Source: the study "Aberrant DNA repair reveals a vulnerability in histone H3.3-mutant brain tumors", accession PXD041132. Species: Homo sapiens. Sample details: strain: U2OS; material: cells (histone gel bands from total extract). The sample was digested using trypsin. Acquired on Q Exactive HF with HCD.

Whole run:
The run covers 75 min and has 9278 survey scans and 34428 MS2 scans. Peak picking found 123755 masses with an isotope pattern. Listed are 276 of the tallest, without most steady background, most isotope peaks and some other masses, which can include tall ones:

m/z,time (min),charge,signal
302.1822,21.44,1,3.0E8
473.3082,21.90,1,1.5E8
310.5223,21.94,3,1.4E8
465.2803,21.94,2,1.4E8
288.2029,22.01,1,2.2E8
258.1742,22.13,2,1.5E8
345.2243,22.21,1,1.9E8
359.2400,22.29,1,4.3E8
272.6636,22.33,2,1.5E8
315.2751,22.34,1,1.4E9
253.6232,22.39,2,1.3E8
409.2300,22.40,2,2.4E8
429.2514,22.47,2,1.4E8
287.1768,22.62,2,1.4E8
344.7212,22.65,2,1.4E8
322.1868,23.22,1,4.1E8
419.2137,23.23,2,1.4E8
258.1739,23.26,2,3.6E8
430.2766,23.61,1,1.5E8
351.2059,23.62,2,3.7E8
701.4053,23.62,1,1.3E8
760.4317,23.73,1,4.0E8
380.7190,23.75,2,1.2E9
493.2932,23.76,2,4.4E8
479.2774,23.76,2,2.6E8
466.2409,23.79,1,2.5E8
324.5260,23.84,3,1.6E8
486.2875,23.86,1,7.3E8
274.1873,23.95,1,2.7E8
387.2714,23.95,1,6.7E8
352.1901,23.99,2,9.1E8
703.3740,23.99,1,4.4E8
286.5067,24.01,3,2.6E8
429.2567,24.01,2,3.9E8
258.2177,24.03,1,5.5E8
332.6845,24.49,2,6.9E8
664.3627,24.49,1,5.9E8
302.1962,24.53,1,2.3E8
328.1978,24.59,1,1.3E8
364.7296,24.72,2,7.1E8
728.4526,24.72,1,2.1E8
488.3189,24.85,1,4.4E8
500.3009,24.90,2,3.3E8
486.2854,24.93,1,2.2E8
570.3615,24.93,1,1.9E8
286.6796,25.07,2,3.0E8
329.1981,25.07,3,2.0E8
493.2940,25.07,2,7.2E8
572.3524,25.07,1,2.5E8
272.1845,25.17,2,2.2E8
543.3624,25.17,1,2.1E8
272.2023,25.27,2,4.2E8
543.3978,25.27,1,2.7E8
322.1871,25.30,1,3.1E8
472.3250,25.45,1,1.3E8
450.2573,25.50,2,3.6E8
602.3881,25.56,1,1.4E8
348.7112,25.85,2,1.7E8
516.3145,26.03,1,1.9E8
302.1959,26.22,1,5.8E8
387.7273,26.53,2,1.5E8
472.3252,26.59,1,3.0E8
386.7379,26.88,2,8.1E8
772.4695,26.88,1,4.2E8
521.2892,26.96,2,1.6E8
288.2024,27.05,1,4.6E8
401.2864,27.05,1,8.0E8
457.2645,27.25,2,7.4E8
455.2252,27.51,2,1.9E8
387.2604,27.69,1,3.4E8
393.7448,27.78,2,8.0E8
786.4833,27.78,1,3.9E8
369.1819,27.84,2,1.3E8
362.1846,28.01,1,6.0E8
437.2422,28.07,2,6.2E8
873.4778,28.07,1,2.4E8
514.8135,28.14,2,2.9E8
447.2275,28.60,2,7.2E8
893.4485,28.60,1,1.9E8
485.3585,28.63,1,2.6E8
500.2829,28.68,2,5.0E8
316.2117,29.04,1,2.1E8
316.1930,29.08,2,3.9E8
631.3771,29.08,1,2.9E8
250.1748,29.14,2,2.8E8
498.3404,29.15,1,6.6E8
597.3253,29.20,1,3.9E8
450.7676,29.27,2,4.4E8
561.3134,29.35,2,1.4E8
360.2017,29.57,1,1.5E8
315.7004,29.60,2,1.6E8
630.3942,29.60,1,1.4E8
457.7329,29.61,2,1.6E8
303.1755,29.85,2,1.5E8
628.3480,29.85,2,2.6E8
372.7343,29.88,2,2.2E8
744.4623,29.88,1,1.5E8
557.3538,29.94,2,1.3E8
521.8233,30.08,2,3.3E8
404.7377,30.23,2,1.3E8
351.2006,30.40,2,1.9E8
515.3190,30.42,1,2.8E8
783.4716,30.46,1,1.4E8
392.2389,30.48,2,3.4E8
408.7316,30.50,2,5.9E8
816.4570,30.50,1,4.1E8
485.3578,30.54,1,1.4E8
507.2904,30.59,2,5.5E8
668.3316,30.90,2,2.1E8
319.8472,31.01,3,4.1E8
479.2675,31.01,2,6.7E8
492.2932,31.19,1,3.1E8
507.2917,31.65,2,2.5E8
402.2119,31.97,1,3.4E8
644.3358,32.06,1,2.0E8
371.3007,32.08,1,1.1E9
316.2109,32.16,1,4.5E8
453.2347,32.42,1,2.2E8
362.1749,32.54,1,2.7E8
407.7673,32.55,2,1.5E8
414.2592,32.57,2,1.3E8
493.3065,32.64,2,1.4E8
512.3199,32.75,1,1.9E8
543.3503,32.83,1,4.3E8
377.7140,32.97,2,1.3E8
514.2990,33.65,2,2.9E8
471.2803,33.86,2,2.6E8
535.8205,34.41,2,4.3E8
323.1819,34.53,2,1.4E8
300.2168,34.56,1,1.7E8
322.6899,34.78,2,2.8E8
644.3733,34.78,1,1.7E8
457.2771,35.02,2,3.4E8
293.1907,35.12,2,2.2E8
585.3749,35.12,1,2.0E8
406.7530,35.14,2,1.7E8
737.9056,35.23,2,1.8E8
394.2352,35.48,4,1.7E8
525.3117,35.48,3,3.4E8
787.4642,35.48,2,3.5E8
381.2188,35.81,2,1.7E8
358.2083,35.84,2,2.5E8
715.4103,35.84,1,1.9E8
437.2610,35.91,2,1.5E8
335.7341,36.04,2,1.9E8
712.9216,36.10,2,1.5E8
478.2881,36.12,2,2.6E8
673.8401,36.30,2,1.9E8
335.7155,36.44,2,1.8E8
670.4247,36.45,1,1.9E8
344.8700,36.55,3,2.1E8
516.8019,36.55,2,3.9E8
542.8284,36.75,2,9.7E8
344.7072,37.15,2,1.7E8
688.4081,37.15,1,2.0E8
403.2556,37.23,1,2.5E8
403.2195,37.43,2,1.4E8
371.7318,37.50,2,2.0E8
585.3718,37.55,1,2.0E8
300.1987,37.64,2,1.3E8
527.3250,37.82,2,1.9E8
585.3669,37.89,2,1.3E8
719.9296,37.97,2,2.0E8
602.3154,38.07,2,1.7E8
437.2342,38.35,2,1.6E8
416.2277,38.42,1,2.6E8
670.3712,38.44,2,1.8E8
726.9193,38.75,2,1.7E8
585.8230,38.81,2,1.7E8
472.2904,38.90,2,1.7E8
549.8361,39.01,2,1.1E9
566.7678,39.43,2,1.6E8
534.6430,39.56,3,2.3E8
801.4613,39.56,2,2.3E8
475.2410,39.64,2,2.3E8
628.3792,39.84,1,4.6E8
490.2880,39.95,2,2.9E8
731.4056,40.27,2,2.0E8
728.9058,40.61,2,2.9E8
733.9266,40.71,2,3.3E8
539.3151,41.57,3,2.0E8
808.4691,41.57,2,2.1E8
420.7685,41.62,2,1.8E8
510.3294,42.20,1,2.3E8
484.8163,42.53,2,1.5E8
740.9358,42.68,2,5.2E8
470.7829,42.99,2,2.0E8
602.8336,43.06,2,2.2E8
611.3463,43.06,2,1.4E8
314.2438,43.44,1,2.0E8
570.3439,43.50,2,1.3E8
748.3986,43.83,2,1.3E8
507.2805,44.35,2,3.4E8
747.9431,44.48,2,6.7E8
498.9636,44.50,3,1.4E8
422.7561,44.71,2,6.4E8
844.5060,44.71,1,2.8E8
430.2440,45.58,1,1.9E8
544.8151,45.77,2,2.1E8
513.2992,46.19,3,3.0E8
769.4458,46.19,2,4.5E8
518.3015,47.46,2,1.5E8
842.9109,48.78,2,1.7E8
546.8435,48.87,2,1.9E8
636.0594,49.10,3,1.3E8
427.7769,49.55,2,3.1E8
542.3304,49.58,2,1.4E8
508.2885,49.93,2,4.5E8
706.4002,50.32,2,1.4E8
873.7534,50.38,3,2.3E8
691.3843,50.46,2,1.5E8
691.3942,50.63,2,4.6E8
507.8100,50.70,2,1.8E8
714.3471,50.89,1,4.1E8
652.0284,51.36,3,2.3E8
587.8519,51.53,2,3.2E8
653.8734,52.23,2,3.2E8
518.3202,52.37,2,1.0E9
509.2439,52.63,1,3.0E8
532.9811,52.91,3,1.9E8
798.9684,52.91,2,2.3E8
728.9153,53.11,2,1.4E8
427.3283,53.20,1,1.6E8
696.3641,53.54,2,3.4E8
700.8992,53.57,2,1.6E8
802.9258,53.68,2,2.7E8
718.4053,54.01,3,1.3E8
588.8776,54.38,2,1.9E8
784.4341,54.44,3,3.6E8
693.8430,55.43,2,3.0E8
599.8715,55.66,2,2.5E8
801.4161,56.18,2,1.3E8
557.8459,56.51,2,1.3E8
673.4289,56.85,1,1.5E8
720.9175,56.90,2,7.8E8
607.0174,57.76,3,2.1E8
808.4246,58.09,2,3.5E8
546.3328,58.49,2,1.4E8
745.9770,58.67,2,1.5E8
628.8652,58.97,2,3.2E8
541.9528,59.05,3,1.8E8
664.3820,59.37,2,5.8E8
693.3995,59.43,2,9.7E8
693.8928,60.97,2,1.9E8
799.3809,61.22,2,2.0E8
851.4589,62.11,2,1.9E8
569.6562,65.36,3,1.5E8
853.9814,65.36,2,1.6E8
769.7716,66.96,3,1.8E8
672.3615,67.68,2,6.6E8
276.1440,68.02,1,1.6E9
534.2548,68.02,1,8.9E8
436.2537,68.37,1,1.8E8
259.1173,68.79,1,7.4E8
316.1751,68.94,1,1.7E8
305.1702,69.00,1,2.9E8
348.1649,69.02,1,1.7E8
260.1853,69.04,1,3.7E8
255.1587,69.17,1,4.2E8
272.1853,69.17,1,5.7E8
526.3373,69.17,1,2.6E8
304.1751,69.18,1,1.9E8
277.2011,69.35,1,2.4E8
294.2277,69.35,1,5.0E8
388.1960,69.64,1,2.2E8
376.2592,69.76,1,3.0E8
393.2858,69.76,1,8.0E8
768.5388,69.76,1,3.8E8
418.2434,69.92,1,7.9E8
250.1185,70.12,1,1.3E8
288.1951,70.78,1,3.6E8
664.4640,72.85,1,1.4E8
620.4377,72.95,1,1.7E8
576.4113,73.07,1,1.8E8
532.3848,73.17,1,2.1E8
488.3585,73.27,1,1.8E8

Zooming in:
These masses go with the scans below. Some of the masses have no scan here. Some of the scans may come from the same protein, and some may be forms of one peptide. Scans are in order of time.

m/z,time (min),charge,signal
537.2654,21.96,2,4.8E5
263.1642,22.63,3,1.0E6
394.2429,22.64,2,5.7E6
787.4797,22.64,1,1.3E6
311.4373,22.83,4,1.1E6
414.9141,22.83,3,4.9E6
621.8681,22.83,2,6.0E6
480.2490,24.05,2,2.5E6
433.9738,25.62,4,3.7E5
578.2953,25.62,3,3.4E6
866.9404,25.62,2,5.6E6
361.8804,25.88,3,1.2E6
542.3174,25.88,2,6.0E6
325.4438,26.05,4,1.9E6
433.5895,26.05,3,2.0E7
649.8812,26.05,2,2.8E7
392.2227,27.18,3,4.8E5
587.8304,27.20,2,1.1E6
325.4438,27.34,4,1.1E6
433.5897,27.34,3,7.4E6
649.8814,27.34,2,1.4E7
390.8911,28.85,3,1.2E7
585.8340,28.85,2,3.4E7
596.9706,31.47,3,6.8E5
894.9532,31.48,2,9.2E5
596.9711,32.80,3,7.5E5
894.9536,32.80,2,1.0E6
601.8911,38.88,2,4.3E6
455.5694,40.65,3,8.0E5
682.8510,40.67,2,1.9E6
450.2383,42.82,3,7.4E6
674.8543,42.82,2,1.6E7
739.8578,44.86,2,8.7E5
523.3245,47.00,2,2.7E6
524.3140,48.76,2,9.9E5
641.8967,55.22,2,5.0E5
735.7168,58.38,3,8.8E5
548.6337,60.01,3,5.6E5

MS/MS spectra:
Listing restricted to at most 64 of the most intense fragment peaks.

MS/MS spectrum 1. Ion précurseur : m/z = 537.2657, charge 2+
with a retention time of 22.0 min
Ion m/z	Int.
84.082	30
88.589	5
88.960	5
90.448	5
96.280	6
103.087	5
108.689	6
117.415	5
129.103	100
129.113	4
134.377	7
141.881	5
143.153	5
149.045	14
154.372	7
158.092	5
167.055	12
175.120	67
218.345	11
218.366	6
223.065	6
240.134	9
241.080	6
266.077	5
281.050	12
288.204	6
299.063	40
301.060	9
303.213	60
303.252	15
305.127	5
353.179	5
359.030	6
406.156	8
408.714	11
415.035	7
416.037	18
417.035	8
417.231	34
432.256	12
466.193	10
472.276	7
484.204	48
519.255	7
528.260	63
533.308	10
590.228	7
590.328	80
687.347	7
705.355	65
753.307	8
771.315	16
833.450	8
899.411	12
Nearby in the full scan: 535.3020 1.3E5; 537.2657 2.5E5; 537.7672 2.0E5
Marked peaks: {"y1 +R": 175.120, "y2 +K": 303.213, "y3 +E": 432.256, "y4 +T": 533.308, "y5 +G": 590.328, "y6 +D": 705.355, "y6++": 353.179, "y7 +K": 833.450, "y7++": 417.231, "b2 +(pyro)-QE": 241.080, "b4 +KD": 484.204, "b7 +GTE": 771.315, "b8 +K": 899.411, "y1-NH3": 158.092, "y6-H2O": 687.347, "y7-NH3++": 408.714, "b4-H2O": 466.193, "b7-H2O": 753.307, "prec-H2O++": 528.260, "Imm-K-NH3": 84.082, "Imm-R": 129.113}
Hits:
  (pyro)-QEKDGTEKR (confident)

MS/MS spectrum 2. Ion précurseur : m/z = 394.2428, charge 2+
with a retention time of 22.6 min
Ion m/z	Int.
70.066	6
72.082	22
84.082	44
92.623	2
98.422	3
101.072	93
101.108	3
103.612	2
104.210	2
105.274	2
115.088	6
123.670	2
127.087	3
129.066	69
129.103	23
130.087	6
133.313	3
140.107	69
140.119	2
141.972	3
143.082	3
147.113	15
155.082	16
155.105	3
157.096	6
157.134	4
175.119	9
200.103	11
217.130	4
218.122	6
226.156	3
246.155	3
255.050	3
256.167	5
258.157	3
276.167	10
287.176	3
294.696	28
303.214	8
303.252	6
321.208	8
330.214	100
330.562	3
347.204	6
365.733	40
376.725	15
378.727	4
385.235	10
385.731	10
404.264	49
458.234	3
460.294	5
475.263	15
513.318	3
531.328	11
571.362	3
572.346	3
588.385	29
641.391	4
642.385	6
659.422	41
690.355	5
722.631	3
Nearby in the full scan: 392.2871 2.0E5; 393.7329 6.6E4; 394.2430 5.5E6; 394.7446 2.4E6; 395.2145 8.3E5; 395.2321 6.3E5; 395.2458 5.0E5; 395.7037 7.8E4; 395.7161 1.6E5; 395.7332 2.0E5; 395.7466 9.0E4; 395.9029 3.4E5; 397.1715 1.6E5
Marked peaks: {"y1 +K": 147.113, "y2 +R": 303.214, "y3 +T": 404.264, "y4 +K(prop)": 588.385, "y4++": 294.696, "y5 +A": 659.422, "y5++": 330.214, "y6++ +A": 365.733, "b2 +GA": 129.066, "b3 +A": 200.103, "y1-H2O": 129.103, "y1-NH3": 130.087, "y4-NH3": 571.362, "y5-H2O++": 321.208, "a2": 101.072, "prec-H2O++": 385.235, "prec-NH3++": 385.731, "internal AA-CO": 115.088, "internal AA": 143.082, "internal AK(prop)": 256.167, "internal TR": 258.157, "internal AK(prop)TR": 513.318, "Imm-K-NH3": 84.082, "Imm-K": 101.108}
Hits:
  GAAK(prop)TRK (probable)

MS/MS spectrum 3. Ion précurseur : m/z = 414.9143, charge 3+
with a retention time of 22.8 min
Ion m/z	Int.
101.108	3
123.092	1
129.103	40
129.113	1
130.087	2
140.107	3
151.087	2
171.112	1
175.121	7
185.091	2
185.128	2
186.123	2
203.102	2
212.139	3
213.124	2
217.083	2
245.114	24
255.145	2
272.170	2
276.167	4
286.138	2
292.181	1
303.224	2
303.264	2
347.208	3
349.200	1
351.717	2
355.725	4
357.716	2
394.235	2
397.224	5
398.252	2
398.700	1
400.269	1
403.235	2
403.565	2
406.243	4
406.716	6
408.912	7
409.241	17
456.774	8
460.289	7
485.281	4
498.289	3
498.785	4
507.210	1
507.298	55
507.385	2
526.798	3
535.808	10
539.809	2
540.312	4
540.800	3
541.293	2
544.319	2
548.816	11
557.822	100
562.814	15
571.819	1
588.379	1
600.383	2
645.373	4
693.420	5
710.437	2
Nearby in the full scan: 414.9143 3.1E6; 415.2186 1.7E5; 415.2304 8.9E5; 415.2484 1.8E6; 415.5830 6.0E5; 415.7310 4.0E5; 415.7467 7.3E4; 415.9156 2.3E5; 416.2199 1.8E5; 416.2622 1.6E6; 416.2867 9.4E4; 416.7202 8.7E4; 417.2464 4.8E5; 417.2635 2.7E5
Marked peaks: {"y1 +R": 175.121, "y2 +P": 272.170, "y3 +K": 400.269, "y6 +PGR": 710.437, "y6++": 355.725, "y7++ +T": 406.243, "y8++ +T": 456.774, "y9++ +T": 507.298, "y10++ +T": 557.822, "y2-NH3": 255.145, "y6-NH3": 693.420, "y6-NH3++": 347.208, "y9-H2O++": 498.289, "y9-NH3++": 498.785, "y10-H2O++": 548.816, "b2-H2O": 212.139, "b2-NH3": 213.124, "a1": 101.108, "prec-H2O+++": 408.912, "prec-NH3+++": 409.241, "internal TT-H2O": 185.091, "internal TT": 203.102, "Imm-R": 129.113}
Hits:
  KTTTTPGRKPR (confident)

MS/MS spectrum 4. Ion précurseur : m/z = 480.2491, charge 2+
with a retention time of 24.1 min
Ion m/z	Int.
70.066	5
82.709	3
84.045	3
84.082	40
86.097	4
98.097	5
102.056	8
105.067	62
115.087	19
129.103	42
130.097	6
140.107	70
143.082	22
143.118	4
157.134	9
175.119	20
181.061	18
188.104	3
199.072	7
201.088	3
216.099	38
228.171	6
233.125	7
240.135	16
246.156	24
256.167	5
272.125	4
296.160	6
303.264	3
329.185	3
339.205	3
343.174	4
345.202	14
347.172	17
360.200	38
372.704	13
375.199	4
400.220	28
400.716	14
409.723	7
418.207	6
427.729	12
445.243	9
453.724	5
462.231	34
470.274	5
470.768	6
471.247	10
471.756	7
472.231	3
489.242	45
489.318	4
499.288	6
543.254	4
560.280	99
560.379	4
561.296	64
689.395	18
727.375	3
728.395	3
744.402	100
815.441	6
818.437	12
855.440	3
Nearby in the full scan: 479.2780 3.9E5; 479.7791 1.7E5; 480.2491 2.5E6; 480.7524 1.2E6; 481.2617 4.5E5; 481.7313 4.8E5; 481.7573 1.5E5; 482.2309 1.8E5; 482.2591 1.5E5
Marked peaks: {"y1 +R": 175.119, "y3 +GQ": 360.200, "y4 +E": 489.242, "y5 +A": 560.280, "y6 +K(prop)": 744.402, "y6++": 372.704, "b2 +SQ": 216.099, "b3 +K(prop)": 400.220, "y3-NH3": 343.174, "y5-NH3": 543.254, "y6-NH3": 727.375, "y7-NH3": 855.440, "y7-H2O++": 427.729, "b2-NH3": 199.072, "a2": 188.104, "internal AE": 201.088, "internal K(prop)A-CO": 228.171, "internal K(prop)A": 256.167, "Imm-E-H2O": 84.045, "Imm-E": 102.056}
Hits:
  SQK(prop)AEGQR (probable)

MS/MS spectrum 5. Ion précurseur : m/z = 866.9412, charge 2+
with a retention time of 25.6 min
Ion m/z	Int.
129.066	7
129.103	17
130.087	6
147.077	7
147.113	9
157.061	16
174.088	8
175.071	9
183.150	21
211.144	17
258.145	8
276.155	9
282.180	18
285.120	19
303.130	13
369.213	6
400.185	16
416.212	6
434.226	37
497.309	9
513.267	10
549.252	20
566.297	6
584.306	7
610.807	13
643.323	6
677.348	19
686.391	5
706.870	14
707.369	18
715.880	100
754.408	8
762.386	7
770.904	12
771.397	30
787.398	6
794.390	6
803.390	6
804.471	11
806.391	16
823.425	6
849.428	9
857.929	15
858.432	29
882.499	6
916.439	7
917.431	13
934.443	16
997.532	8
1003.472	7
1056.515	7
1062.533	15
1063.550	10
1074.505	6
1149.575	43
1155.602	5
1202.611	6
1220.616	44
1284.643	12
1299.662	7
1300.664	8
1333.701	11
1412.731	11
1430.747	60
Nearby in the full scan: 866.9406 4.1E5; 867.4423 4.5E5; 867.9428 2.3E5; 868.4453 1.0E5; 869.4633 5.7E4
Marked peaks: {"y1 +K": 147.113, "y2 +E": 276.155, "y4 +GT": 434.226, "y5 +D": 549.252, "y6 +K": 677.348, "y7 +E": 806.391, "y8 +Q": 934.443, "y9 +K": 1062.533, "y10 +S": 1149.575, "y11 +A": 1220.616, "y11++": 610.807, "y12 +L": 1333.701, "y13 +P": 1430.747, "y13++": 715.880, "y15++ +SQ": 823.425, "b2 +SS": 175.071, "b3 +Q": 303.130, "b4 +P": 400.185, "b5 +L": 513.267, "b6 +A": 584.306, "b12": 1299.662, "y1-H2O": 129.103, "y1-NH3": 130.087, "y2-H2O": 258.145, "y4-H2O": 416.212, "y8-H2O": 916.439, "y8-NH3": 917.431, "y11-H2O": 1202.611, "y13-H2O": 1412.731, "y13-H2O++": 706.870, "y13-NH3++": 707.369, "y14-H2O++": 770.904, "y14-NH3++": 771.397, "b2-H2O": 157.061, "b3-H2O": 285.120, "b6-H2O": 566.297, "a2": 147.077, "prec-H2O++": 857.929, "prec-NH3++": 858.432, "internal PL-CO": 183.150, "internal PL": 211.144, "internal PLA": 282.180, "internal PLAS": 369.213, "internal PLASK": 497.309, "b12 M+1": 1300.664}
Hits:
  SSQPLASKQEKDGTEK (confident)

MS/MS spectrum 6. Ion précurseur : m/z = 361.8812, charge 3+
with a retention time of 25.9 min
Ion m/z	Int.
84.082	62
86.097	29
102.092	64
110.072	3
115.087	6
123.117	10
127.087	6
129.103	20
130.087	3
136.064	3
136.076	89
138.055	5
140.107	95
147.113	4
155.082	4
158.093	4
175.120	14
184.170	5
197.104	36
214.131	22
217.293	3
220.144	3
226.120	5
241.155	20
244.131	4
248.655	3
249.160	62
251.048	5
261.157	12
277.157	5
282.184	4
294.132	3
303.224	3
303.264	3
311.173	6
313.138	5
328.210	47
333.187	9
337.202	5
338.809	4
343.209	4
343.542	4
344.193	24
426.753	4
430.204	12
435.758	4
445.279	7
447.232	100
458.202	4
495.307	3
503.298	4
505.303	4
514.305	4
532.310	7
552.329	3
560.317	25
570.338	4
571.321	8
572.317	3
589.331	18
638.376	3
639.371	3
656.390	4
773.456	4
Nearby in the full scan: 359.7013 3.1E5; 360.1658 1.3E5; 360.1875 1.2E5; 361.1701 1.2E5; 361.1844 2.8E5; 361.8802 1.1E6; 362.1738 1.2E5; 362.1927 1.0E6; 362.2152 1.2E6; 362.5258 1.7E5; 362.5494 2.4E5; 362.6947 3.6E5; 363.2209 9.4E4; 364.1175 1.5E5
Marked peaks: {"y1 +K": 147.113, "y2 +N": 261.157, "y3 +K(prop)": 445.279, "y4 +S": 532.310, "y5 +G": 589.331, "y6 +K(prop)": 773.456, "y7++ +P": 435.758, "b2 +GR": 214.131, "b4 +PK(prop)": 495.307, "b5 +G": 552.329, "y1-H2O": 129.103, "y1-NH3": 130.087, "y2-NH3": 244.131, "y4-H2O": 514.305, "y5-H2O": 571.321, "y7-H2O++": 426.753, "b2-NH3": 197.104, "Imm-K-NH3": 84.082}
Hits:
  GRPK(prop)GSK(prop)NK (probable)

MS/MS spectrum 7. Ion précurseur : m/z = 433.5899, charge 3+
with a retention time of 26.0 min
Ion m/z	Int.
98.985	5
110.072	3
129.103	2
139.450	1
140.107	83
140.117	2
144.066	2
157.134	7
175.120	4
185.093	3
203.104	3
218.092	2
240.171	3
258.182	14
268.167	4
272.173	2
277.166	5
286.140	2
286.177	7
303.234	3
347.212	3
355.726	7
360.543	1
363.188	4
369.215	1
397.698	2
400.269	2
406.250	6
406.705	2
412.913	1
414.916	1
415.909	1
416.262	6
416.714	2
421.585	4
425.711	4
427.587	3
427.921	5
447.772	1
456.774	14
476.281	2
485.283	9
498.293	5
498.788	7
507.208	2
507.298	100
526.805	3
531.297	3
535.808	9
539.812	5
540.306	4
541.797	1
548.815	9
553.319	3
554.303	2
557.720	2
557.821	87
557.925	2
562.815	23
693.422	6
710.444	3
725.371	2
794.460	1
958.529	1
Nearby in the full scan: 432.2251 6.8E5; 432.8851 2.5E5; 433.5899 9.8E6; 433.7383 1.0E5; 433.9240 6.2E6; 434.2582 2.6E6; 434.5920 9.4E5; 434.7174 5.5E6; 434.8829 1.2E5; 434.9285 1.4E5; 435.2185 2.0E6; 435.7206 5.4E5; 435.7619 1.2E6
Relative to scan 3, the neutral mass is about 56.03 Da heavier. Recurring here: that scan's y2, y3, y6, y6++, y7++, y8++, y9++ and y10++.
Marked peaks: {"y1 +R": 175.120, "y2 +P": 272.173, "y3 +K": 400.269, "y6 +PGR": 710.444, "y6++": 355.726, "y7++ +T": 406.250, "y8++ +T": 456.774, "y9++ +T": 507.298, "y10++ +T": 557.821, "b2 +K(prop)T": 286.177, "y6-NH3": 693.422, "y6-NH3++": 347.212, "y7-NH3": 794.460, "y8-H2O++": 447.772, "y9-H2O++": 498.293, "y9-NH3++": 498.788, "y10-H2O++": 548.815, "b2-H2O": 268.167, "b3-H2O": 369.215, "a1": 157.134, "a2": 258.182, "prec-H2O+++": 427.587, "internal TT-H2O": 185.093, "internal TT": 203.104}
Hits:
  K(prop)TTTTPGRKPR (probable)

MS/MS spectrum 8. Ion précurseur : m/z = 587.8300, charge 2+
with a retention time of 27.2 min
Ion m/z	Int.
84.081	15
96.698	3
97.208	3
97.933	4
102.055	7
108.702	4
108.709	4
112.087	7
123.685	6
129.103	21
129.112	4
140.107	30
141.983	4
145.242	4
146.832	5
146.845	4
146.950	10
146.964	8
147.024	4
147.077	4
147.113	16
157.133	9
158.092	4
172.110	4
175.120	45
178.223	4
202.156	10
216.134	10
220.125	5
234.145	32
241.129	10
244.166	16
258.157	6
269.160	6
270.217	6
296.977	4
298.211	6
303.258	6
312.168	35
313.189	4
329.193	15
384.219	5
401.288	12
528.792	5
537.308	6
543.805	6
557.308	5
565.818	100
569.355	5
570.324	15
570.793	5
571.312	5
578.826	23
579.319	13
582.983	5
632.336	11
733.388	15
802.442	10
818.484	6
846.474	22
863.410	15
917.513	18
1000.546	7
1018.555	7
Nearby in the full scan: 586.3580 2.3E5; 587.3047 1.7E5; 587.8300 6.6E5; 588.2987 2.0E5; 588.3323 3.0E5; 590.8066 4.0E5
Marked peaks: {"y1 +R": 175.120, "y3 +PG": 329.193, "y6 +TTT": 632.336, "y7 +T": 733.388, "y8 +K(prop)": 917.513, "y9++ +R": 537.308, "b2 +TR": 258.157, "b7": 846.474, "b9 +PG": 1000.546, "y1-NH3": 158.092, "y3-NH3": 312.168, "y9-NH3++": 528.792, "b2-NH3": 241.129, "prec-H2O++": 578.826, "prec-NH3++": 579.319, "Imm-R-NH3": 112.087}
Hits:
  TRK(prop)TTTTPGR (probable)

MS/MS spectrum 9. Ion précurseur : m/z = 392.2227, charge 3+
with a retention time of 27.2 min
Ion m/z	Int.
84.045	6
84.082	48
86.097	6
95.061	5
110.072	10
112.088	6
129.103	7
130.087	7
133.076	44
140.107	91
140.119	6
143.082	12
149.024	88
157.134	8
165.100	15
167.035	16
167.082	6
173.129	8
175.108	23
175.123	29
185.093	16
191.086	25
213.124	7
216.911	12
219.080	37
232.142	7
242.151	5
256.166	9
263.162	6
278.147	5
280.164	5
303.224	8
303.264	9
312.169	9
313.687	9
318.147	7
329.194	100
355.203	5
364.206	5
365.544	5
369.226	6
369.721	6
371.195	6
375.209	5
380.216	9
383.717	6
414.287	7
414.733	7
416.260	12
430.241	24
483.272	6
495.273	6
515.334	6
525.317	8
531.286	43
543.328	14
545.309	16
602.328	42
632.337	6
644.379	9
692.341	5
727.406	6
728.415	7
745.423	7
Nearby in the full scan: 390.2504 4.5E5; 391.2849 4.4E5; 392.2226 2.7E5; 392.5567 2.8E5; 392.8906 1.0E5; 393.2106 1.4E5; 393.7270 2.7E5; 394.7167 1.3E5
Marked peaks: {"y2 +GR": 232.142, "y3 +P": 329.194, "y3++": 165.100, "y4 +T": 430.241, "y5 +T": 531.286, "y6 +T": 632.337, "b4": 543.328, "b5 +T": 644.379, "b6 +T": 745.423, "y3-NH3": 312.169, "b4-H2O": 525.317, "b4-H2O++": 263.162, "b5-H2O++": 313.687, "b6-H2O": 727.406, "b6-H2O++": 364.206, "b7-H2O++": 414.733, "a3": 414.287, "a4": 515.334, "Imm-R-NH3": 112.088}
Hits:
  TRK(prop)TTTTPGR (probable)

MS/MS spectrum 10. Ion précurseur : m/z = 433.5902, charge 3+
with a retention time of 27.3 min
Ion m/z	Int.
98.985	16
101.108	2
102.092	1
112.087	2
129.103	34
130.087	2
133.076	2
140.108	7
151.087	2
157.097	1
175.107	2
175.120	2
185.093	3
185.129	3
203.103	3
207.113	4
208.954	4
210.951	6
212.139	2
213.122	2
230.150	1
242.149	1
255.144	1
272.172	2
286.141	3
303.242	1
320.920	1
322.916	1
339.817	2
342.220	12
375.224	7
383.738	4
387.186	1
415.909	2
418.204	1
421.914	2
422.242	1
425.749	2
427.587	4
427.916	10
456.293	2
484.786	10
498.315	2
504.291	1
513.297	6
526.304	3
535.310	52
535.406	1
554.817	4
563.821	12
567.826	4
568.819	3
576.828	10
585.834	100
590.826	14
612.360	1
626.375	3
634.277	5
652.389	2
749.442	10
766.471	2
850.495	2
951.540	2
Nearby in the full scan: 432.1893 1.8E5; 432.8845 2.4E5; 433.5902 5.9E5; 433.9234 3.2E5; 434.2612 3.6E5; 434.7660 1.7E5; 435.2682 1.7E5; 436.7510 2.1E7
Against scan 3, the neutral mass is about 56.03 Da heavier. Shared peaks include that scan's y1 and y2. Moved by the same mass, divided by the ion's charge: scan 3's y3 to 456.293, y6 to 766.471, y6++ to 383.738, y8++ to 484.786, y9++ to 535.310.
Marked peaks: {"y1 +R": 175.120, "y2 +P": 272.172, "y3 +K(prop)": 456.293, "y6 +PGR": 766.471, "y6++": 383.738, "y8++ +TT": 484.786, "y9++ +T": 535.310, "y10++ +T": 585.834, "b2 +KT": 230.150, "b8++": 422.242, "y2-NH3": 255.144, "y5-NH3": 652.389, "y6-NH3": 749.442, "y6-NH3++": 375.224, "y7-NH3": 850.495, "y7-NH3++": 425.749, "y8-NH3": 951.540, "y9-H2O++": 526.304, "y10-H2O++": 576.828, "b2-H2O": 212.139, "b2-NH3": 213.122, "b3-H2O++": 157.097, "a1": 101.108, "prec-H2O+++": 427.587, "prec-NH3+++": 427.916, "internal TT-CO": 175.107, "internal TT-H2O": 185.093, "internal TT": 203.103, "Imm-R-NH3": 112.087}
Hits:
  KTTTTPGRK(prop)PR (probable)

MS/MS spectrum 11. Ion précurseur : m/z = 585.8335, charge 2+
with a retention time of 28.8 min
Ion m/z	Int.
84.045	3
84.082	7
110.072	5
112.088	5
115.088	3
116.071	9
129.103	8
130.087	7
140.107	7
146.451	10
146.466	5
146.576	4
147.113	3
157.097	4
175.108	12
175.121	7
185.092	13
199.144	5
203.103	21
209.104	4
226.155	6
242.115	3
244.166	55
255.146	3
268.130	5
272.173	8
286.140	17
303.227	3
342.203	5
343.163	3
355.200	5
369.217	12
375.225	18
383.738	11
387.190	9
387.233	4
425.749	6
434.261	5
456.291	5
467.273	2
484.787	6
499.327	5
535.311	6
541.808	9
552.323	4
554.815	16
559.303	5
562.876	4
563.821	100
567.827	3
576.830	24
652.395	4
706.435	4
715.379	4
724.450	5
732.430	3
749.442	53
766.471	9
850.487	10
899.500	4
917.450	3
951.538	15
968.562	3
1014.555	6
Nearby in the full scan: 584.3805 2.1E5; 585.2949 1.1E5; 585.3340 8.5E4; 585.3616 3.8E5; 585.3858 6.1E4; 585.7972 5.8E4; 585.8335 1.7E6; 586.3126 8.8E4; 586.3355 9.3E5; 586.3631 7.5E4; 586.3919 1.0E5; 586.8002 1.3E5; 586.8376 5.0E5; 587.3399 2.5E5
Against scan 10, this peptide measures about 128.10 Da lighter. The peaks in common include that scan's y1, y2, y3, y6, y6++, y8++ and y9++.
Marked peaks: {"y1 +R": 175.121, "y2 +P": 272.173, "y3 +K(prop)": 456.291, "y6 +PGR": 766.471, "y6++": 383.738, "y7++ +T": 434.261, "y8 +T": 968.562, "y8++": 484.787, "y9++ +T": 535.311, "b2 +TT": 203.103, "b7": 715.379, "b8 +K(prop)": 899.500, "y2-NH3": 255.146, "y5-NH3": 652.395, "y6-NH3": 749.442, "y6-NH3++": 375.225, "y7-NH3": 850.487, "y7-NH3++": 425.749, "y8-NH3": 951.538, "b2-H2O": 185.092, "b3-H2O": 286.140, "b4-H2O": 387.190, "a2": 175.108, "prec-H2O++": 576.830, "Imm-R-NH3": 112.088}
Hits:
  TTTTPGRK(prop)PR (probable)

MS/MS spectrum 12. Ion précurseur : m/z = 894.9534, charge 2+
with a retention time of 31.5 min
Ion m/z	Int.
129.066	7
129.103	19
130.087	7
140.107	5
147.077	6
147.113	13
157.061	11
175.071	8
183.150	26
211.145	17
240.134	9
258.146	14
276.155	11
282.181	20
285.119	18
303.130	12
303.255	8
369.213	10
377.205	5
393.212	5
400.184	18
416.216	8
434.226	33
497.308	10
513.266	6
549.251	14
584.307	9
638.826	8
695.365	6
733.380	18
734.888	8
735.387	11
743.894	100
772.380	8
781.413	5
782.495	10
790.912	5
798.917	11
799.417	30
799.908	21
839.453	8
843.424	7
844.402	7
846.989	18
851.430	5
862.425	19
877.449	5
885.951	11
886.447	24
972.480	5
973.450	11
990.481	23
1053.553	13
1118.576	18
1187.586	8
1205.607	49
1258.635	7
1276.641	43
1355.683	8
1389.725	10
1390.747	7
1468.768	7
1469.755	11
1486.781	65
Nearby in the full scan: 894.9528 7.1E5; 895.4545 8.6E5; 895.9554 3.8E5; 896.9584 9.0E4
Relative to scan 5, the neutral mass is about 56.02 Da heavier. Shared peaks include scan 5's b3, b4, b5, b6, y1, y2, y4 and y5. Shifted by that mass: scan 5's b12 to 1355.683, y6 to 733.380, y7 to 862.425, y8 to 990.481, y9 to 1118.576.
Marked peaks: {"y1 +K": 147.113, "y2 +E": 276.155, "y3 +T": 377.205, "y4 +G": 434.226, "y5 +D": 549.251, "y6 +K(prop)": 733.380, "y7 +E": 862.425, "y8 +Q": 990.481, "y9 +K": 1118.576, "y10 +S": 1205.607, "y11 +A": 1276.641, "y11++": 638.826, "y12 +L": 1389.725, "y12++": 695.365, "y13 +P": 1486.781, "y13++": 743.894, "y15++ +SQ": 851.430, "b2 +SS": 175.071, "b3 +Q": 303.130, "b4 +P": 400.184, "b5 +L": 513.266, "b6 +A": 584.307, "b12": 1355.683, "y1-H2O": 129.103, "y1-NH3": 130.087, "y2-H2O": 258.146, "y4-H2O": 416.216, "y7-H2O": 844.402, "y8-H2O": 972.480, "y8-NH3": 973.450, "y10-H2O": 1187.586, "y11-H2O": 1258.635, "y13-H2O": 1468.768, "y13-NH3": 1469.755, "y13-H2O++": 734.888, "y13-NH3++": 735.387, "y14-H2O++": 798.917, "b2-H2O": 157.061, "b3-H2O": 285.119, "b8-H2O": 781.413, "a2": 147.077, "prec-H2O++": 885.951, "prec-NH3++": 886.447, "internal PL-CO": 183.150, "internal PL": 211.145, "internal PLA": 282.181, "internal PLAS": 369.213, "internal PLASK": 497.308}
Hits:
  SSQPLASKQEK(prop)DGTEK (probable)

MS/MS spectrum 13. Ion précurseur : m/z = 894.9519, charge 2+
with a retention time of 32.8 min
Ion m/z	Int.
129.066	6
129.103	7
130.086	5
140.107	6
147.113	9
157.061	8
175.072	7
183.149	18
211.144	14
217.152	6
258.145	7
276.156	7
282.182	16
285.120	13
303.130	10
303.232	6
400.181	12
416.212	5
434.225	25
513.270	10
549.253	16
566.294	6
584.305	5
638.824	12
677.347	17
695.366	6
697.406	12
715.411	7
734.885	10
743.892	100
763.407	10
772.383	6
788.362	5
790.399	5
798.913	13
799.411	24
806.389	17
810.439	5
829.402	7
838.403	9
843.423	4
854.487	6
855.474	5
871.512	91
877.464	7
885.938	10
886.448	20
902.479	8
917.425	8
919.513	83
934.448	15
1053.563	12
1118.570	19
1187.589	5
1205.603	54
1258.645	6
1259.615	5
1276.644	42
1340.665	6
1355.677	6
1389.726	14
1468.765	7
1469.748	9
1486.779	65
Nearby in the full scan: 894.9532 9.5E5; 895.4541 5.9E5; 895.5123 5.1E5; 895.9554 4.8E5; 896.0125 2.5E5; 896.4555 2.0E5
Same precursor as scan 12. A modification may sit on another residue here, which would move the fragments between the two sites. Shared peaks include that scan's y9, y10, y11, y11++, y12, y12++, y13 and y13++.
Marked peaks: {"y1 +K": 147.113, "y2 +E": 276.156, "y4 +GT": 434.225, "y5 +D": 549.253, "y6 +K": 677.347, "y7 +E": 806.389, "y8 +Q": 934.448, "y9 +K(prop)": 1118.570, "y10 +S": 1205.603, "y11 +A": 1276.644, "y11++": 638.824, "y12 +L": 1389.726, "y12++": 695.366, "y13 +P": 1486.779, "y13++": 743.892, "b2 +SS": 175.072, "b3 +Q": 303.130, "b4 +P": 400.181, "b5 +L": 513.270, "b6 +A": 584.305, "b12": 1355.677, "y1-H2O": 129.103, "y1-NH3": 130.086, "y2-H2O": 258.145, "y4-H2O": 416.212, "y8-NH3": 917.425, "y10-H2O": 1187.589, "y11-NH3": 1259.615, "y13-H2O": 1468.765, "y13-NH3": 1469.748, "y13-H2O++": 734.885, "y14-H2O++": 798.913, "y14-NH3++": 799.411, "b2-H2O": 157.061, "b3-H2O": 285.120, "b6-H2O": 566.294, "prec-NH3++": 886.448, "internal PL-CO": 183.149, "internal PL": 211.144, "internal PLA": 282.182}
Hits:
  SSQPLASK(prop)QEKDGTEK (probable)

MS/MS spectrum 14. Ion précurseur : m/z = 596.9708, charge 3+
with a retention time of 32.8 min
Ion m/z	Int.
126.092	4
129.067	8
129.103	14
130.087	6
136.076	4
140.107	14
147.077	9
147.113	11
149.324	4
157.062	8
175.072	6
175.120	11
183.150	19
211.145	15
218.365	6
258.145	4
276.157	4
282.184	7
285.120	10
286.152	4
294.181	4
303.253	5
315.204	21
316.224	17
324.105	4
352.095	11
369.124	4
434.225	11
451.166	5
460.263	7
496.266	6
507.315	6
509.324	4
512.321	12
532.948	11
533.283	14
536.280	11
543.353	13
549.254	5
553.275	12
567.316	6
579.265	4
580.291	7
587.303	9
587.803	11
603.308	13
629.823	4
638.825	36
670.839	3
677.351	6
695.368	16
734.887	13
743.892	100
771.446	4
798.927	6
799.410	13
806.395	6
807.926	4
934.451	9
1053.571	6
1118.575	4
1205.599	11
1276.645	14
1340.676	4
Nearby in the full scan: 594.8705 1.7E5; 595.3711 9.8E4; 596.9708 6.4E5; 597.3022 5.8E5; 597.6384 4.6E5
Same neutral mass as scan 13, in a different charge state and at about the same time. Recurring here: scan 13's y7, y8, y9, y10, y11, y11++, y12++ and y13++.
Marked peaks: {"y1 +K": 147.113, "y2 +E": 276.157, "y4 +GT": 434.225, "y5 +D": 549.254, "y6 +K": 677.351, "y7 +E": 806.395, "y8 +Q": 934.451, "y9 +K(prop)": 1118.575, "y10 +S": 1205.599, "y10++": 603.308, "y11 +A": 1276.645, "y11++": 638.825, "y12++ +L": 695.368, "y13++ +P": 743.892, "y13+++": 496.266, "y14++ +Q": 807.926, "b2 +SS": 175.072, "y1-H2O": 129.103, "y1-NH3": 130.087, "y2-H2O": 258.145, "y11-H2O++": 629.823, "y13-H2O++": 734.887, "y14-H2O++": 798.927, "y14-NH3++": 799.410, "b2-H2O": 157.062, "b3-H2O": 285.120, "a2": 147.077, "internal PL-CO": 183.150, "internal PL": 211.145, "internal PLA": 282.184}
Hits:
  SSQPLASK(prop)QEKDGTEK (probable)

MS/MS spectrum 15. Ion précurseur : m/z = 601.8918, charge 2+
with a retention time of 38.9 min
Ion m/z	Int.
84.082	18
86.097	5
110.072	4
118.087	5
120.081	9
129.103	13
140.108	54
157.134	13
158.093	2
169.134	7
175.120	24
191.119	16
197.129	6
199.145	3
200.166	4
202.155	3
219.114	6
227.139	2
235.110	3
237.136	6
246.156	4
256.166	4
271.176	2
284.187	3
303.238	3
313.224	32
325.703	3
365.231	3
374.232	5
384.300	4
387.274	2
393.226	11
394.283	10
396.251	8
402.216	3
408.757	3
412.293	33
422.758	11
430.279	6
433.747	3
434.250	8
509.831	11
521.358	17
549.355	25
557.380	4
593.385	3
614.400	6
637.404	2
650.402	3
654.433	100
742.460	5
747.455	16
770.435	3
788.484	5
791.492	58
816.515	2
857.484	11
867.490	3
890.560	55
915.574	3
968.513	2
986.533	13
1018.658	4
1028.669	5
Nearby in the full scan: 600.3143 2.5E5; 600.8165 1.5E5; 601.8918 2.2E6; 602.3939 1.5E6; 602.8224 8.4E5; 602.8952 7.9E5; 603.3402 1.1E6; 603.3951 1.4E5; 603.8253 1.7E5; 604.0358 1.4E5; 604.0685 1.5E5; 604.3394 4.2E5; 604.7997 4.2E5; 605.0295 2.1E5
Marked peaks: {"y1 +R": 175.120, "y3 +VI": 387.274, "y5 +AV": 557.380, "y6 +P": 654.433, "y7 +H": 791.492, "y7++": 396.251, "y8 +V": 890.560, "y9 +K": 1018.658, "y9++": 509.831, "b2 +K(prop)K": 313.224, "b3 +V": 412.293, "b4 +H": 549.355, "b7 +PAV": 816.515, "b7++": 408.757, "b8 +V": 915.574, "b9 +I": 1028.669, "y1-NH3": 158.093, "y2-NH3": 271.176, "y6-NH3": 637.404, "b3-H2O": 394.283, "a1": 157.134, "a3": 384.300, "a4": 521.358, "prec-NH3++": 593.385, "internal VV": 199.145, "internal VH": 237.136, "internal KVH": 365.231, "Imm-K-NH3": 84.082, "Imm-L/I": 86.097, "Imm-H": 110.072}
Hits:
  K(prop)KVHPAVVIR (likely)
  (prop)-KKVHPAVVIR (unlikely)
  KK(prop)VHPAVVIR (unlikely)

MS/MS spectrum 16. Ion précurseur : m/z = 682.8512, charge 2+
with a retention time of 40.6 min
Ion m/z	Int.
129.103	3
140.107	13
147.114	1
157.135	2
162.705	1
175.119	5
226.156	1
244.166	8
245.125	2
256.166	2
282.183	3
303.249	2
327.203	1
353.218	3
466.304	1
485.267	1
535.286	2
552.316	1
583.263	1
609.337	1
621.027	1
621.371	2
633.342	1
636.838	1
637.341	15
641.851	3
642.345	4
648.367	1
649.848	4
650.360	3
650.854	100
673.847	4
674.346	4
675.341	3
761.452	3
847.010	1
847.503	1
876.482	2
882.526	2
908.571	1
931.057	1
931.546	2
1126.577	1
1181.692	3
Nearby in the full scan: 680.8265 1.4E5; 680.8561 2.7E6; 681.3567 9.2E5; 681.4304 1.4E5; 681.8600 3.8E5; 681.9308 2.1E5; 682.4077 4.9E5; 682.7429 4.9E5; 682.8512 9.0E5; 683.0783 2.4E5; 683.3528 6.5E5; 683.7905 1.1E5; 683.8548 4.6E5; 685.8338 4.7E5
Marked peaks: {"y1 +R": 175.119, "y5": 535.286, "y6 +L": 648.367, "y7 +L": 761.452, "y8 +D": 876.482, "y11++ +ANR": 609.337, "y2-NH3": 245.125, "prec-CH4SO++": 650.854, "prec-H2O++": 673.847, "prec-NH3++": 674.346}
Hits:
  M(ox)ANRDLLSSVSR (probable)

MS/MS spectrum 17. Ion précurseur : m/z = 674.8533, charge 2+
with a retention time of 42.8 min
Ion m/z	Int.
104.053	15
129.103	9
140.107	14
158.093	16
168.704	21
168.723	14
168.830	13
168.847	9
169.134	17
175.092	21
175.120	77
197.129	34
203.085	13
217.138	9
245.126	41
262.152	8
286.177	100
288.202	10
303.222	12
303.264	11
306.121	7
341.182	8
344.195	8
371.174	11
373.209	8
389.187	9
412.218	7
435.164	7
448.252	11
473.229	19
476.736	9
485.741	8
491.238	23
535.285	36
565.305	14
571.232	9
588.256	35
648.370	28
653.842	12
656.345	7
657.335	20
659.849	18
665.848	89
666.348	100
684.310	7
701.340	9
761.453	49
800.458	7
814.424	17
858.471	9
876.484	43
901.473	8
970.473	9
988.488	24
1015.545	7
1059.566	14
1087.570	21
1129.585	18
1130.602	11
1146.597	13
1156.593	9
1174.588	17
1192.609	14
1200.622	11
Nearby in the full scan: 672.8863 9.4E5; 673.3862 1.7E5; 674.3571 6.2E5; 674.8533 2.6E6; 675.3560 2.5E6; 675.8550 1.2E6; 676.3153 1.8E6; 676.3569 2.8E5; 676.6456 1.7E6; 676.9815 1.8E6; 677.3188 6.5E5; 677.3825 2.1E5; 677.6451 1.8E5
Against scan 16, the neutral mass is about 16.00 Da lighter. Recurring here: that scan's y1, y5, y6, y7 and y8.
Marked peaks: {"y1 +R": 175.120, "y2 +S": 262.152, "y4 +SV": 448.252, "y5 +S": 535.285, "y6 +L": 648.370, "y7 +L": 761.453, "y8 +D": 876.484, "b2 +MA": 203.085, "b4 +NR": 473.229, "b5 +D": 588.256, "b6 +L": 701.340, "b7 +L": 814.424, "b9 +SS": 988.488, "b11 +VS": 1174.588, "y1-NH3": 158.093, "y2-NH3": 245.126, "y3-NH3": 344.195, "y8-H2O": 858.471, "y9-NH3": 1015.545, "y10-NH3": 1129.585, "y10-NH3++": 565.305, "y11-NH3": 1200.622, "b5-NH3": 571.232, "b6-NH3": 684.310, "b9-H2O": 970.473, "b9-H2O++": 485.741, "a2": 175.092, "a11": 1146.597, "prec-H2O++": 665.848, "prec-NH3++": 666.348, "Imm-M": 104.053}
Hits:
  MANRDLLSSVSR (confident)

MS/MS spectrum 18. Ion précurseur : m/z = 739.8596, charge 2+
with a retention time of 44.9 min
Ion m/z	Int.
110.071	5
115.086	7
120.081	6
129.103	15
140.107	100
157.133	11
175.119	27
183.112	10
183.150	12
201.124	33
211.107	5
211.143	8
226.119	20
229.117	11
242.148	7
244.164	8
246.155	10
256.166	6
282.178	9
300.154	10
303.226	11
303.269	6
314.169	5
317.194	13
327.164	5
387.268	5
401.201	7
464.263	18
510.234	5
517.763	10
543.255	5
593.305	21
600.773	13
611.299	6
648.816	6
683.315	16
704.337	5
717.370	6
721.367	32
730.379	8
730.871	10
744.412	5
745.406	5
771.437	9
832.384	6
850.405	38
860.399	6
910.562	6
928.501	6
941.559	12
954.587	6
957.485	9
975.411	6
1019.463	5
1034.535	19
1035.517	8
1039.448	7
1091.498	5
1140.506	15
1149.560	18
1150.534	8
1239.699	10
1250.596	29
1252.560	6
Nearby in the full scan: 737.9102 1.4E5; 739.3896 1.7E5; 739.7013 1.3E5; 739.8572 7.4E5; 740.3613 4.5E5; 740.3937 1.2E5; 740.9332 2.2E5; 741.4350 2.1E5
Marked peaks: {"y1 +R": 175.119, "y2 +A": 246.155, "y3 +A": 317.194, "y4 +F": 464.263, "y5 +E": 593.305, "y6 +Q": 721.367, "y7 +E": 850.405, "y8 +K(prop)": 1034.535, "y8++": 517.763, "y9 +D": 1149.560, "y10 +T": 1250.596, "b2 +EV": 229.117, "y6-NH3": 704.337, "y7-H2O": 832.384, "b2-H2O": 211.107, "b5-H2O": 611.299, "a2": 201.124, "internal TDK(prop)": 401.201, "Imm-F": 120.081}
Hits:
  EVTDK(prop)EQEFAAR (probable)

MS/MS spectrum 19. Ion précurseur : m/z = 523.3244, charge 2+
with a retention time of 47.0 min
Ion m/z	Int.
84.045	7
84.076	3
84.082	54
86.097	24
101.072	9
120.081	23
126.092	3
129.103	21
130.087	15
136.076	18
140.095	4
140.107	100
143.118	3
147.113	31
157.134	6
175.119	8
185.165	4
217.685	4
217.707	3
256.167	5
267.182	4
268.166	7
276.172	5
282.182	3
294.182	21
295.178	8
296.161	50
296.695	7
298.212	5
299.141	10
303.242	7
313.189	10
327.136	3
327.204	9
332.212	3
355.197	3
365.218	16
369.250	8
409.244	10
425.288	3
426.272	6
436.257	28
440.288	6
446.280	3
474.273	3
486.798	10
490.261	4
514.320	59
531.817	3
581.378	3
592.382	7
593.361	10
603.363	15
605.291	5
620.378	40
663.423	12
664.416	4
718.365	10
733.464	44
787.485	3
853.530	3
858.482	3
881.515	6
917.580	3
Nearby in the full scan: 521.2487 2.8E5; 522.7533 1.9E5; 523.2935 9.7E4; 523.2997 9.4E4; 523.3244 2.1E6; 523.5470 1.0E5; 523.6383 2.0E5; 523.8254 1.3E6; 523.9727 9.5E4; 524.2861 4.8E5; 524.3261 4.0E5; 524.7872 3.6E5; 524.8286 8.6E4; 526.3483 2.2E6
Marked peaks: {"y1 +K": 147.113, "y2 +F": 294.182, "y3 +A": 365.218, "y4 +A": 436.257, "y5 +K(prop)": 620.378, "y6 +I": 733.464, "y7 +K(prop)": 917.580, "b2 +QK(prop)": 313.189, "b3 +I": 426.272, "y1-H2O": 129.103, "y1-NH3": 130.087, "y2-H2O": 276.172, "b2-H2O": 295.178, "b2-NH3": 296.161, "b3-NH3": 409.244, "b4-H2O": 592.382, "b4-H2O++": 296.695, "b5-H2O": 663.423, "b5-H2O++": 332.212, "a1": 101.072, "prec-H2O++": 514.320, "internal K(prop)A": 256.167, "internal K(prop)I": 298.212, "internal K(prop)AA": 327.204, "internal IK(prop)A": 369.250, "internal IK(prop)AA": 440.288, "internal K(prop)AAF": 474.273, "Imm-Q-NH3": 84.045, "Imm-K-NH3": 84.082, "Imm-L/I": 86.097, "Imm-F": 120.081}
Hits:
  QK(prop)IK(prop)AAFK (probable)

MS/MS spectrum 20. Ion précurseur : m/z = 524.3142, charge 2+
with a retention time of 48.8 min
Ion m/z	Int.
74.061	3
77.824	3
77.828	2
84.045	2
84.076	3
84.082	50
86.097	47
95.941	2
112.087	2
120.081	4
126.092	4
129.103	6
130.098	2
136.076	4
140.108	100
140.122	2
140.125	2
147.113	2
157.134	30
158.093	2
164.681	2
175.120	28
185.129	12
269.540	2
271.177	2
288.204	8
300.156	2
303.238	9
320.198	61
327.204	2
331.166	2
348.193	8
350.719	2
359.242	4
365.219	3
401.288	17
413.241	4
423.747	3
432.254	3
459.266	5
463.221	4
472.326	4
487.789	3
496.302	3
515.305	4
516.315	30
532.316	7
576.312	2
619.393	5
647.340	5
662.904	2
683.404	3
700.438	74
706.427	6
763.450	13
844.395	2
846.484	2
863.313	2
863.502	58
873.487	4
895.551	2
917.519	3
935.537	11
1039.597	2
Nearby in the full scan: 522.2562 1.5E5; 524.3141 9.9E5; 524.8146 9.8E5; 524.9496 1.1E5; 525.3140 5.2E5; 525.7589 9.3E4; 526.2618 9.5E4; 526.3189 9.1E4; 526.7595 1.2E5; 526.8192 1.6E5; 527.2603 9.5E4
Marked peaks: {"y1 +R": 175.120, "y2 +I": 288.204, "y3 +I": 401.288, "y4 +D": 516.315, "y5 +K(prop)": 700.438, "y5++": 350.719, "y6 +Y": 863.502, "y6++": 432.254, "b2 +K(prop)Y": 348.193, "b3 +K(prop)": 532.316, "b4 +D": 647.340, "y1-NH3": 158.093, "y2-NH3": 271.177, "y5-NH3": 683.404, "b2-NH3": 331.166, "a1": 157.134, "a2": 320.198, "prec-H2O++": 515.305, "internal K(prop)D": 300.156, "internal K(prop)DI": 413.241, "internal YK(prop)D": 463.221, "Imm-L/I": 86.097, "Imm-R-NH3": 112.087, "Imm-Y": 136.076}
Hits:
  K(prop)YK(prop)DIIR (likely)
  (prop)-KYK(prop)DIIR (unlikely)

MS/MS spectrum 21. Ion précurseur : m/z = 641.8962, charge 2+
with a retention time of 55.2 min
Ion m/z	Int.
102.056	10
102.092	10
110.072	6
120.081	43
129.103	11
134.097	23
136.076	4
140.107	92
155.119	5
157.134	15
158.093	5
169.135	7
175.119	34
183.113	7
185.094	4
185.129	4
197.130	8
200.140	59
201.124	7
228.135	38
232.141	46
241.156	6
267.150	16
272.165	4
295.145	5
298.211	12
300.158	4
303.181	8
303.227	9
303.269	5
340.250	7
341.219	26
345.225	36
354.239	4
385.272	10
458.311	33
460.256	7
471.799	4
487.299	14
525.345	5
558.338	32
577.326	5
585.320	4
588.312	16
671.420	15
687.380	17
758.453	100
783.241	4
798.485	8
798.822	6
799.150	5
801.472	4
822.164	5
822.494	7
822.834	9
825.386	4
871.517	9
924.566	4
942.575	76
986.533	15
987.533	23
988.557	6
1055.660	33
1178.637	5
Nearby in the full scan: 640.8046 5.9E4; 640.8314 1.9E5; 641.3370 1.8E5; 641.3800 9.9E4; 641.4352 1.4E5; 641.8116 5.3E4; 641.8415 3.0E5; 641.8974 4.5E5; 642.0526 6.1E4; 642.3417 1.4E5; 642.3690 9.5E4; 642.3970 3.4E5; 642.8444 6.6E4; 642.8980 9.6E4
Marked peaks: {"y1 +R": 175.119, "y2 +Q": 303.181, "y3 +K(prop)": 487.299, "y4 +A": 558.338, "y5 +I": 671.420, "y6 +S": 758.453, "y7 +K(prop)": 942.575, "y8 +L": 1055.660, "b2 +NL": 228.135, "b3 +L": 341.219, "b4 +K(prop)": 525.345, "y1-NH3": 158.093, "y7-H2O": 924.566, "a2": 200.140, "internal IA-CO": 157.134, "internal SI-H2O": 183.113, "internal IA": 185.129, "internal SI": 201.124, "internal LK(prop)": 298.211}
Hits:
  NLLK(prop)SIAK(prop)QR (probable)

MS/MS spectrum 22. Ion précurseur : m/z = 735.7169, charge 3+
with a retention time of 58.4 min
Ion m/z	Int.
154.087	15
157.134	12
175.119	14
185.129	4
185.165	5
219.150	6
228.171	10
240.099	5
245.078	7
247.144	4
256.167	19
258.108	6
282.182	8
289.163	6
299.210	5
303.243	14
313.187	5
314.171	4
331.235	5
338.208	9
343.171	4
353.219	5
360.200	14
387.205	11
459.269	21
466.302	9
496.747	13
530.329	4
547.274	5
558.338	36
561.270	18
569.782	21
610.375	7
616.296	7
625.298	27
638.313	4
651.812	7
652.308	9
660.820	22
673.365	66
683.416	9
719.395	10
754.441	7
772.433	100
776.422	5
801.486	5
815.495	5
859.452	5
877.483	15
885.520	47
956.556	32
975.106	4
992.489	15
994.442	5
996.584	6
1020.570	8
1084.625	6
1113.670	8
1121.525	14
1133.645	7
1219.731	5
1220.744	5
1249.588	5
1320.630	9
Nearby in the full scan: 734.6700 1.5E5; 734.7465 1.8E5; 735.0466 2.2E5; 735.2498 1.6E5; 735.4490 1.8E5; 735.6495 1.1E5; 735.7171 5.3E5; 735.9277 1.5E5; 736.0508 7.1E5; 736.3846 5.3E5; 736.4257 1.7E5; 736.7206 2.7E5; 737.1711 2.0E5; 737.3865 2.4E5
Marked peaks: {"y1 +R": 175.119, "y2 +N": 289.163, "y3 +A": 360.200, "y4 +V": 459.269, "y5 +V": 558.338, "y6 +D": 673.365, "y7 +V": 772.433, "y8 +I": 885.520, "y9 +A": 956.556, "y10 +Q": 1084.625, "b2 +K(prop)A": 256.167, "b3 +M": 387.205, "b6 +KGF": 719.395, "b7 +G": 776.422, "b9 +TD": 992.489, "b9++": 496.747, "b10 +E": 1121.525, "b10++": 561.270, "b11 +Q": 1249.588, "b11++": 625.298, "b12 +A": 1320.630, "b12++": 660.820, "y3-NH3": 343.171, "b8-H2O": 859.452, "b11-H2O++": 616.296, "b12-H2O++": 651.812, "b12-NH3++": 652.308, "a1": 157.134, "a2": 228.171, "internal AI": 185.129, "internal EQ-H2O": 240.099, "internal DE": 245.078, "internal EQ": 258.108, "internal QAI": 313.187, "internal VDV": 314.171}
Hits:
  K(prop)AMKGFGTDEQAIVDVVANR (likely)
  (prop)-KAMKGFGTDEQAIVDVVANR (unlikely)

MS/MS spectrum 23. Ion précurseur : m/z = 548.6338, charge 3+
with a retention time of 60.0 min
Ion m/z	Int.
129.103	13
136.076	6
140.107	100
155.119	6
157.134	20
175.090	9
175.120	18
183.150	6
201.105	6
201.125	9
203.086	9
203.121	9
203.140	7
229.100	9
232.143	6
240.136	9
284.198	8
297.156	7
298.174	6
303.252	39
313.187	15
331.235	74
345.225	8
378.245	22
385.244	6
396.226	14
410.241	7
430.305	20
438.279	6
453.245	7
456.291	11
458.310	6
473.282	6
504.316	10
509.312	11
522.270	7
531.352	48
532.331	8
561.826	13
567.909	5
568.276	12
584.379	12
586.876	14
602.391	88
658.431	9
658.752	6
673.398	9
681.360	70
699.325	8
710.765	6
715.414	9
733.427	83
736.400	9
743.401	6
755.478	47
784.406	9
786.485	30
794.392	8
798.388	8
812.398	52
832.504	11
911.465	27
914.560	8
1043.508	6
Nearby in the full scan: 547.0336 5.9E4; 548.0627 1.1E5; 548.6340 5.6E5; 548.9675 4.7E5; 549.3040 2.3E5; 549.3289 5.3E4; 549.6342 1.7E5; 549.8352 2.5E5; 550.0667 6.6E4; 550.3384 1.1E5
Marked peaks: {"y2 +K(prop)K": 331.235, "y3 +V": 430.305, "y4 +T": 531.352, "y5 +A": 602.391, "y6 +M": 733.427, "y7 +V": 832.504, "b5": 410.241, "b6 +V": 509.312, "b8 +GD": 681.360, "b9 +M": 812.398, "b10 +V": 911.465, "y1-H2O": 129.103, "y5-H2O": 584.379, "y6-H2O": 715.414, "b9-H2O": 794.392, "a2": 183.150, "a9": 784.406, "internal MA-CO": 175.090, "internal TV": 201.125, "internal MA": 203.086, "internal PAA": 240.136, "internal VK(prop)": 284.198, "internal PAAG": 297.156, "internal TVK(prop)": 385.244, "internal PAAGV": 396.226, "internal PAAGVG": 453.245}
Hits:
  LPAAGVGDMVMATVK(prop)K (probable)

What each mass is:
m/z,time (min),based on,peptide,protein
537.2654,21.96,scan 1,(pyro)-QEKDGTEKR,HMGA1
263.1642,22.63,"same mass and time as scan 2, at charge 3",GAAK(prop)TRK,HMGA1 (or a close relative)
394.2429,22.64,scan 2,GAAK(prop)TRK,HMGA1 (or a close relative)
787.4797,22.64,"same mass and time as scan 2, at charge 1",GAAK(prop)TRK,HMGA1 (or a close relative)
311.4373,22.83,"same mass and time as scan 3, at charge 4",KTTTTPGRKPR,HMGA1
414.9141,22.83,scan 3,KTTTTPGRKPR,HMGA1
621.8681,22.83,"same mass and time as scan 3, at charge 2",KTTTTPGRKPR,HMGA1
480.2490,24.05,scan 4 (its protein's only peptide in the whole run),SQK(prop)AEGQR,TAPBP (rests on one peptide)
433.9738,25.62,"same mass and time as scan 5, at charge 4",SSQPLASKQEKDGTEK,HMGA1
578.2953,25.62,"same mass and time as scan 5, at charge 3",SSQPLASKQEKDGTEK,HMGA1
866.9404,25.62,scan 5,SSQPLASKQEKDGTEK,HMGA1
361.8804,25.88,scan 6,GRPK(prop)GSK(prop)NK,HMGA1 (or a close relative)
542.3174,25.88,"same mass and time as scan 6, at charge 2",GRPK(prop)GSK(prop)NK,HMGA1 (or a close relative)
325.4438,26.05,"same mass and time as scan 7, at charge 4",K(prop)TTTTPGRKPR,HMGA1
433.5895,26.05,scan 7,K(prop)TTTTPGRKPR,HMGA1
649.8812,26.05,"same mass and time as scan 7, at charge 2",K(prop)TTTTPGRKPR,HMGA1
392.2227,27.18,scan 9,TRK(prop)TTTTPGR,HMGA1
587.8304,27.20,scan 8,TRK(prop)TTTTPGR,HMGA1
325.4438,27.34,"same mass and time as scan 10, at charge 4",KTTTTPGRK(prop)PR,HMGA1
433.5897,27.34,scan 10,KTTTTPGRK(prop)PR,HMGA1
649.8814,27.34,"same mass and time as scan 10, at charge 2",KTTTTPGRK(prop)PR,HMGA1
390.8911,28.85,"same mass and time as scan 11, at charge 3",TTTTPGRK(prop)PR,HMGA1
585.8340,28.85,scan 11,TTTTPGRK(prop)PR,HMGA1
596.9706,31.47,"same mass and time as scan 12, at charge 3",SSQPLASKQEK(prop)DGTEK,HMGA1
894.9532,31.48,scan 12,SSQPLASKQEK(prop)DGTEK,HMGA1
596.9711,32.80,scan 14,SSQPLASK(prop)QEKDGTEK,HMGA1
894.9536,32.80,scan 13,SSQPLASK(prop)QEKDGTEK,HMGA1
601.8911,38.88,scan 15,K(prop)KVHPAVVIR (site uncertain),RPL23
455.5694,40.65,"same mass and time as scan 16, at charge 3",M(ox)ANRDLLSSVSR,ANXA7
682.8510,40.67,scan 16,M(ox)ANRDLLSSVSR,ANXA7
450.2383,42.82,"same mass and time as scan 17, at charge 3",MANRDLLSSVSR,ANXA7
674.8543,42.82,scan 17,MANRDLLSSVSR,ANXA7
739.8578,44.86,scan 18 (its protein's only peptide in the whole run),EVTDK(prop)EQEFAAR,EPB41L3 (rests on one peptide)
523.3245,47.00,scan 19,QK(prop)IK(prop)AAFK,ANXA7
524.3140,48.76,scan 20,K(prop)YK(prop)DIIR (site uncertain),PEA15
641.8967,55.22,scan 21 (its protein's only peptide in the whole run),NLLK(prop)SIAK(prop)QR,IFT20 (rests on one peptide)
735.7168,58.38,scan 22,K(prop)AMKGFGTDEQAIVDVVANR (site uncertain),ANXA7
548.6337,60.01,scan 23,LPAAGVGDMVMATVK(prop)K,RPL23

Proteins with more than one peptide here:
- Scans 1, 2, 3, 5, 6, 7, 8, 9, 10, 11, 12, 13 and 14: 7 peptides of High mobility group protein HMG-I/HMG-Y (HMGA1, P17096). These scans cover residues 8-24 and 59-84 of its 107 residues. 2 of the peptides could also come from a close relative.
- Scans 15 and 23: 2 peptides of Large ribosomal subunit protein uL14 (RPL23, P62829). These scans cover residues 52-67 and 74-83 of its 140 residues.
- Scans 16, 17, 19 and 22: 3 peptides of Annexin A7 (ANXA7, P20073). These scans cover residues 196-215, 221-228 and 386-397 of its 488 residues.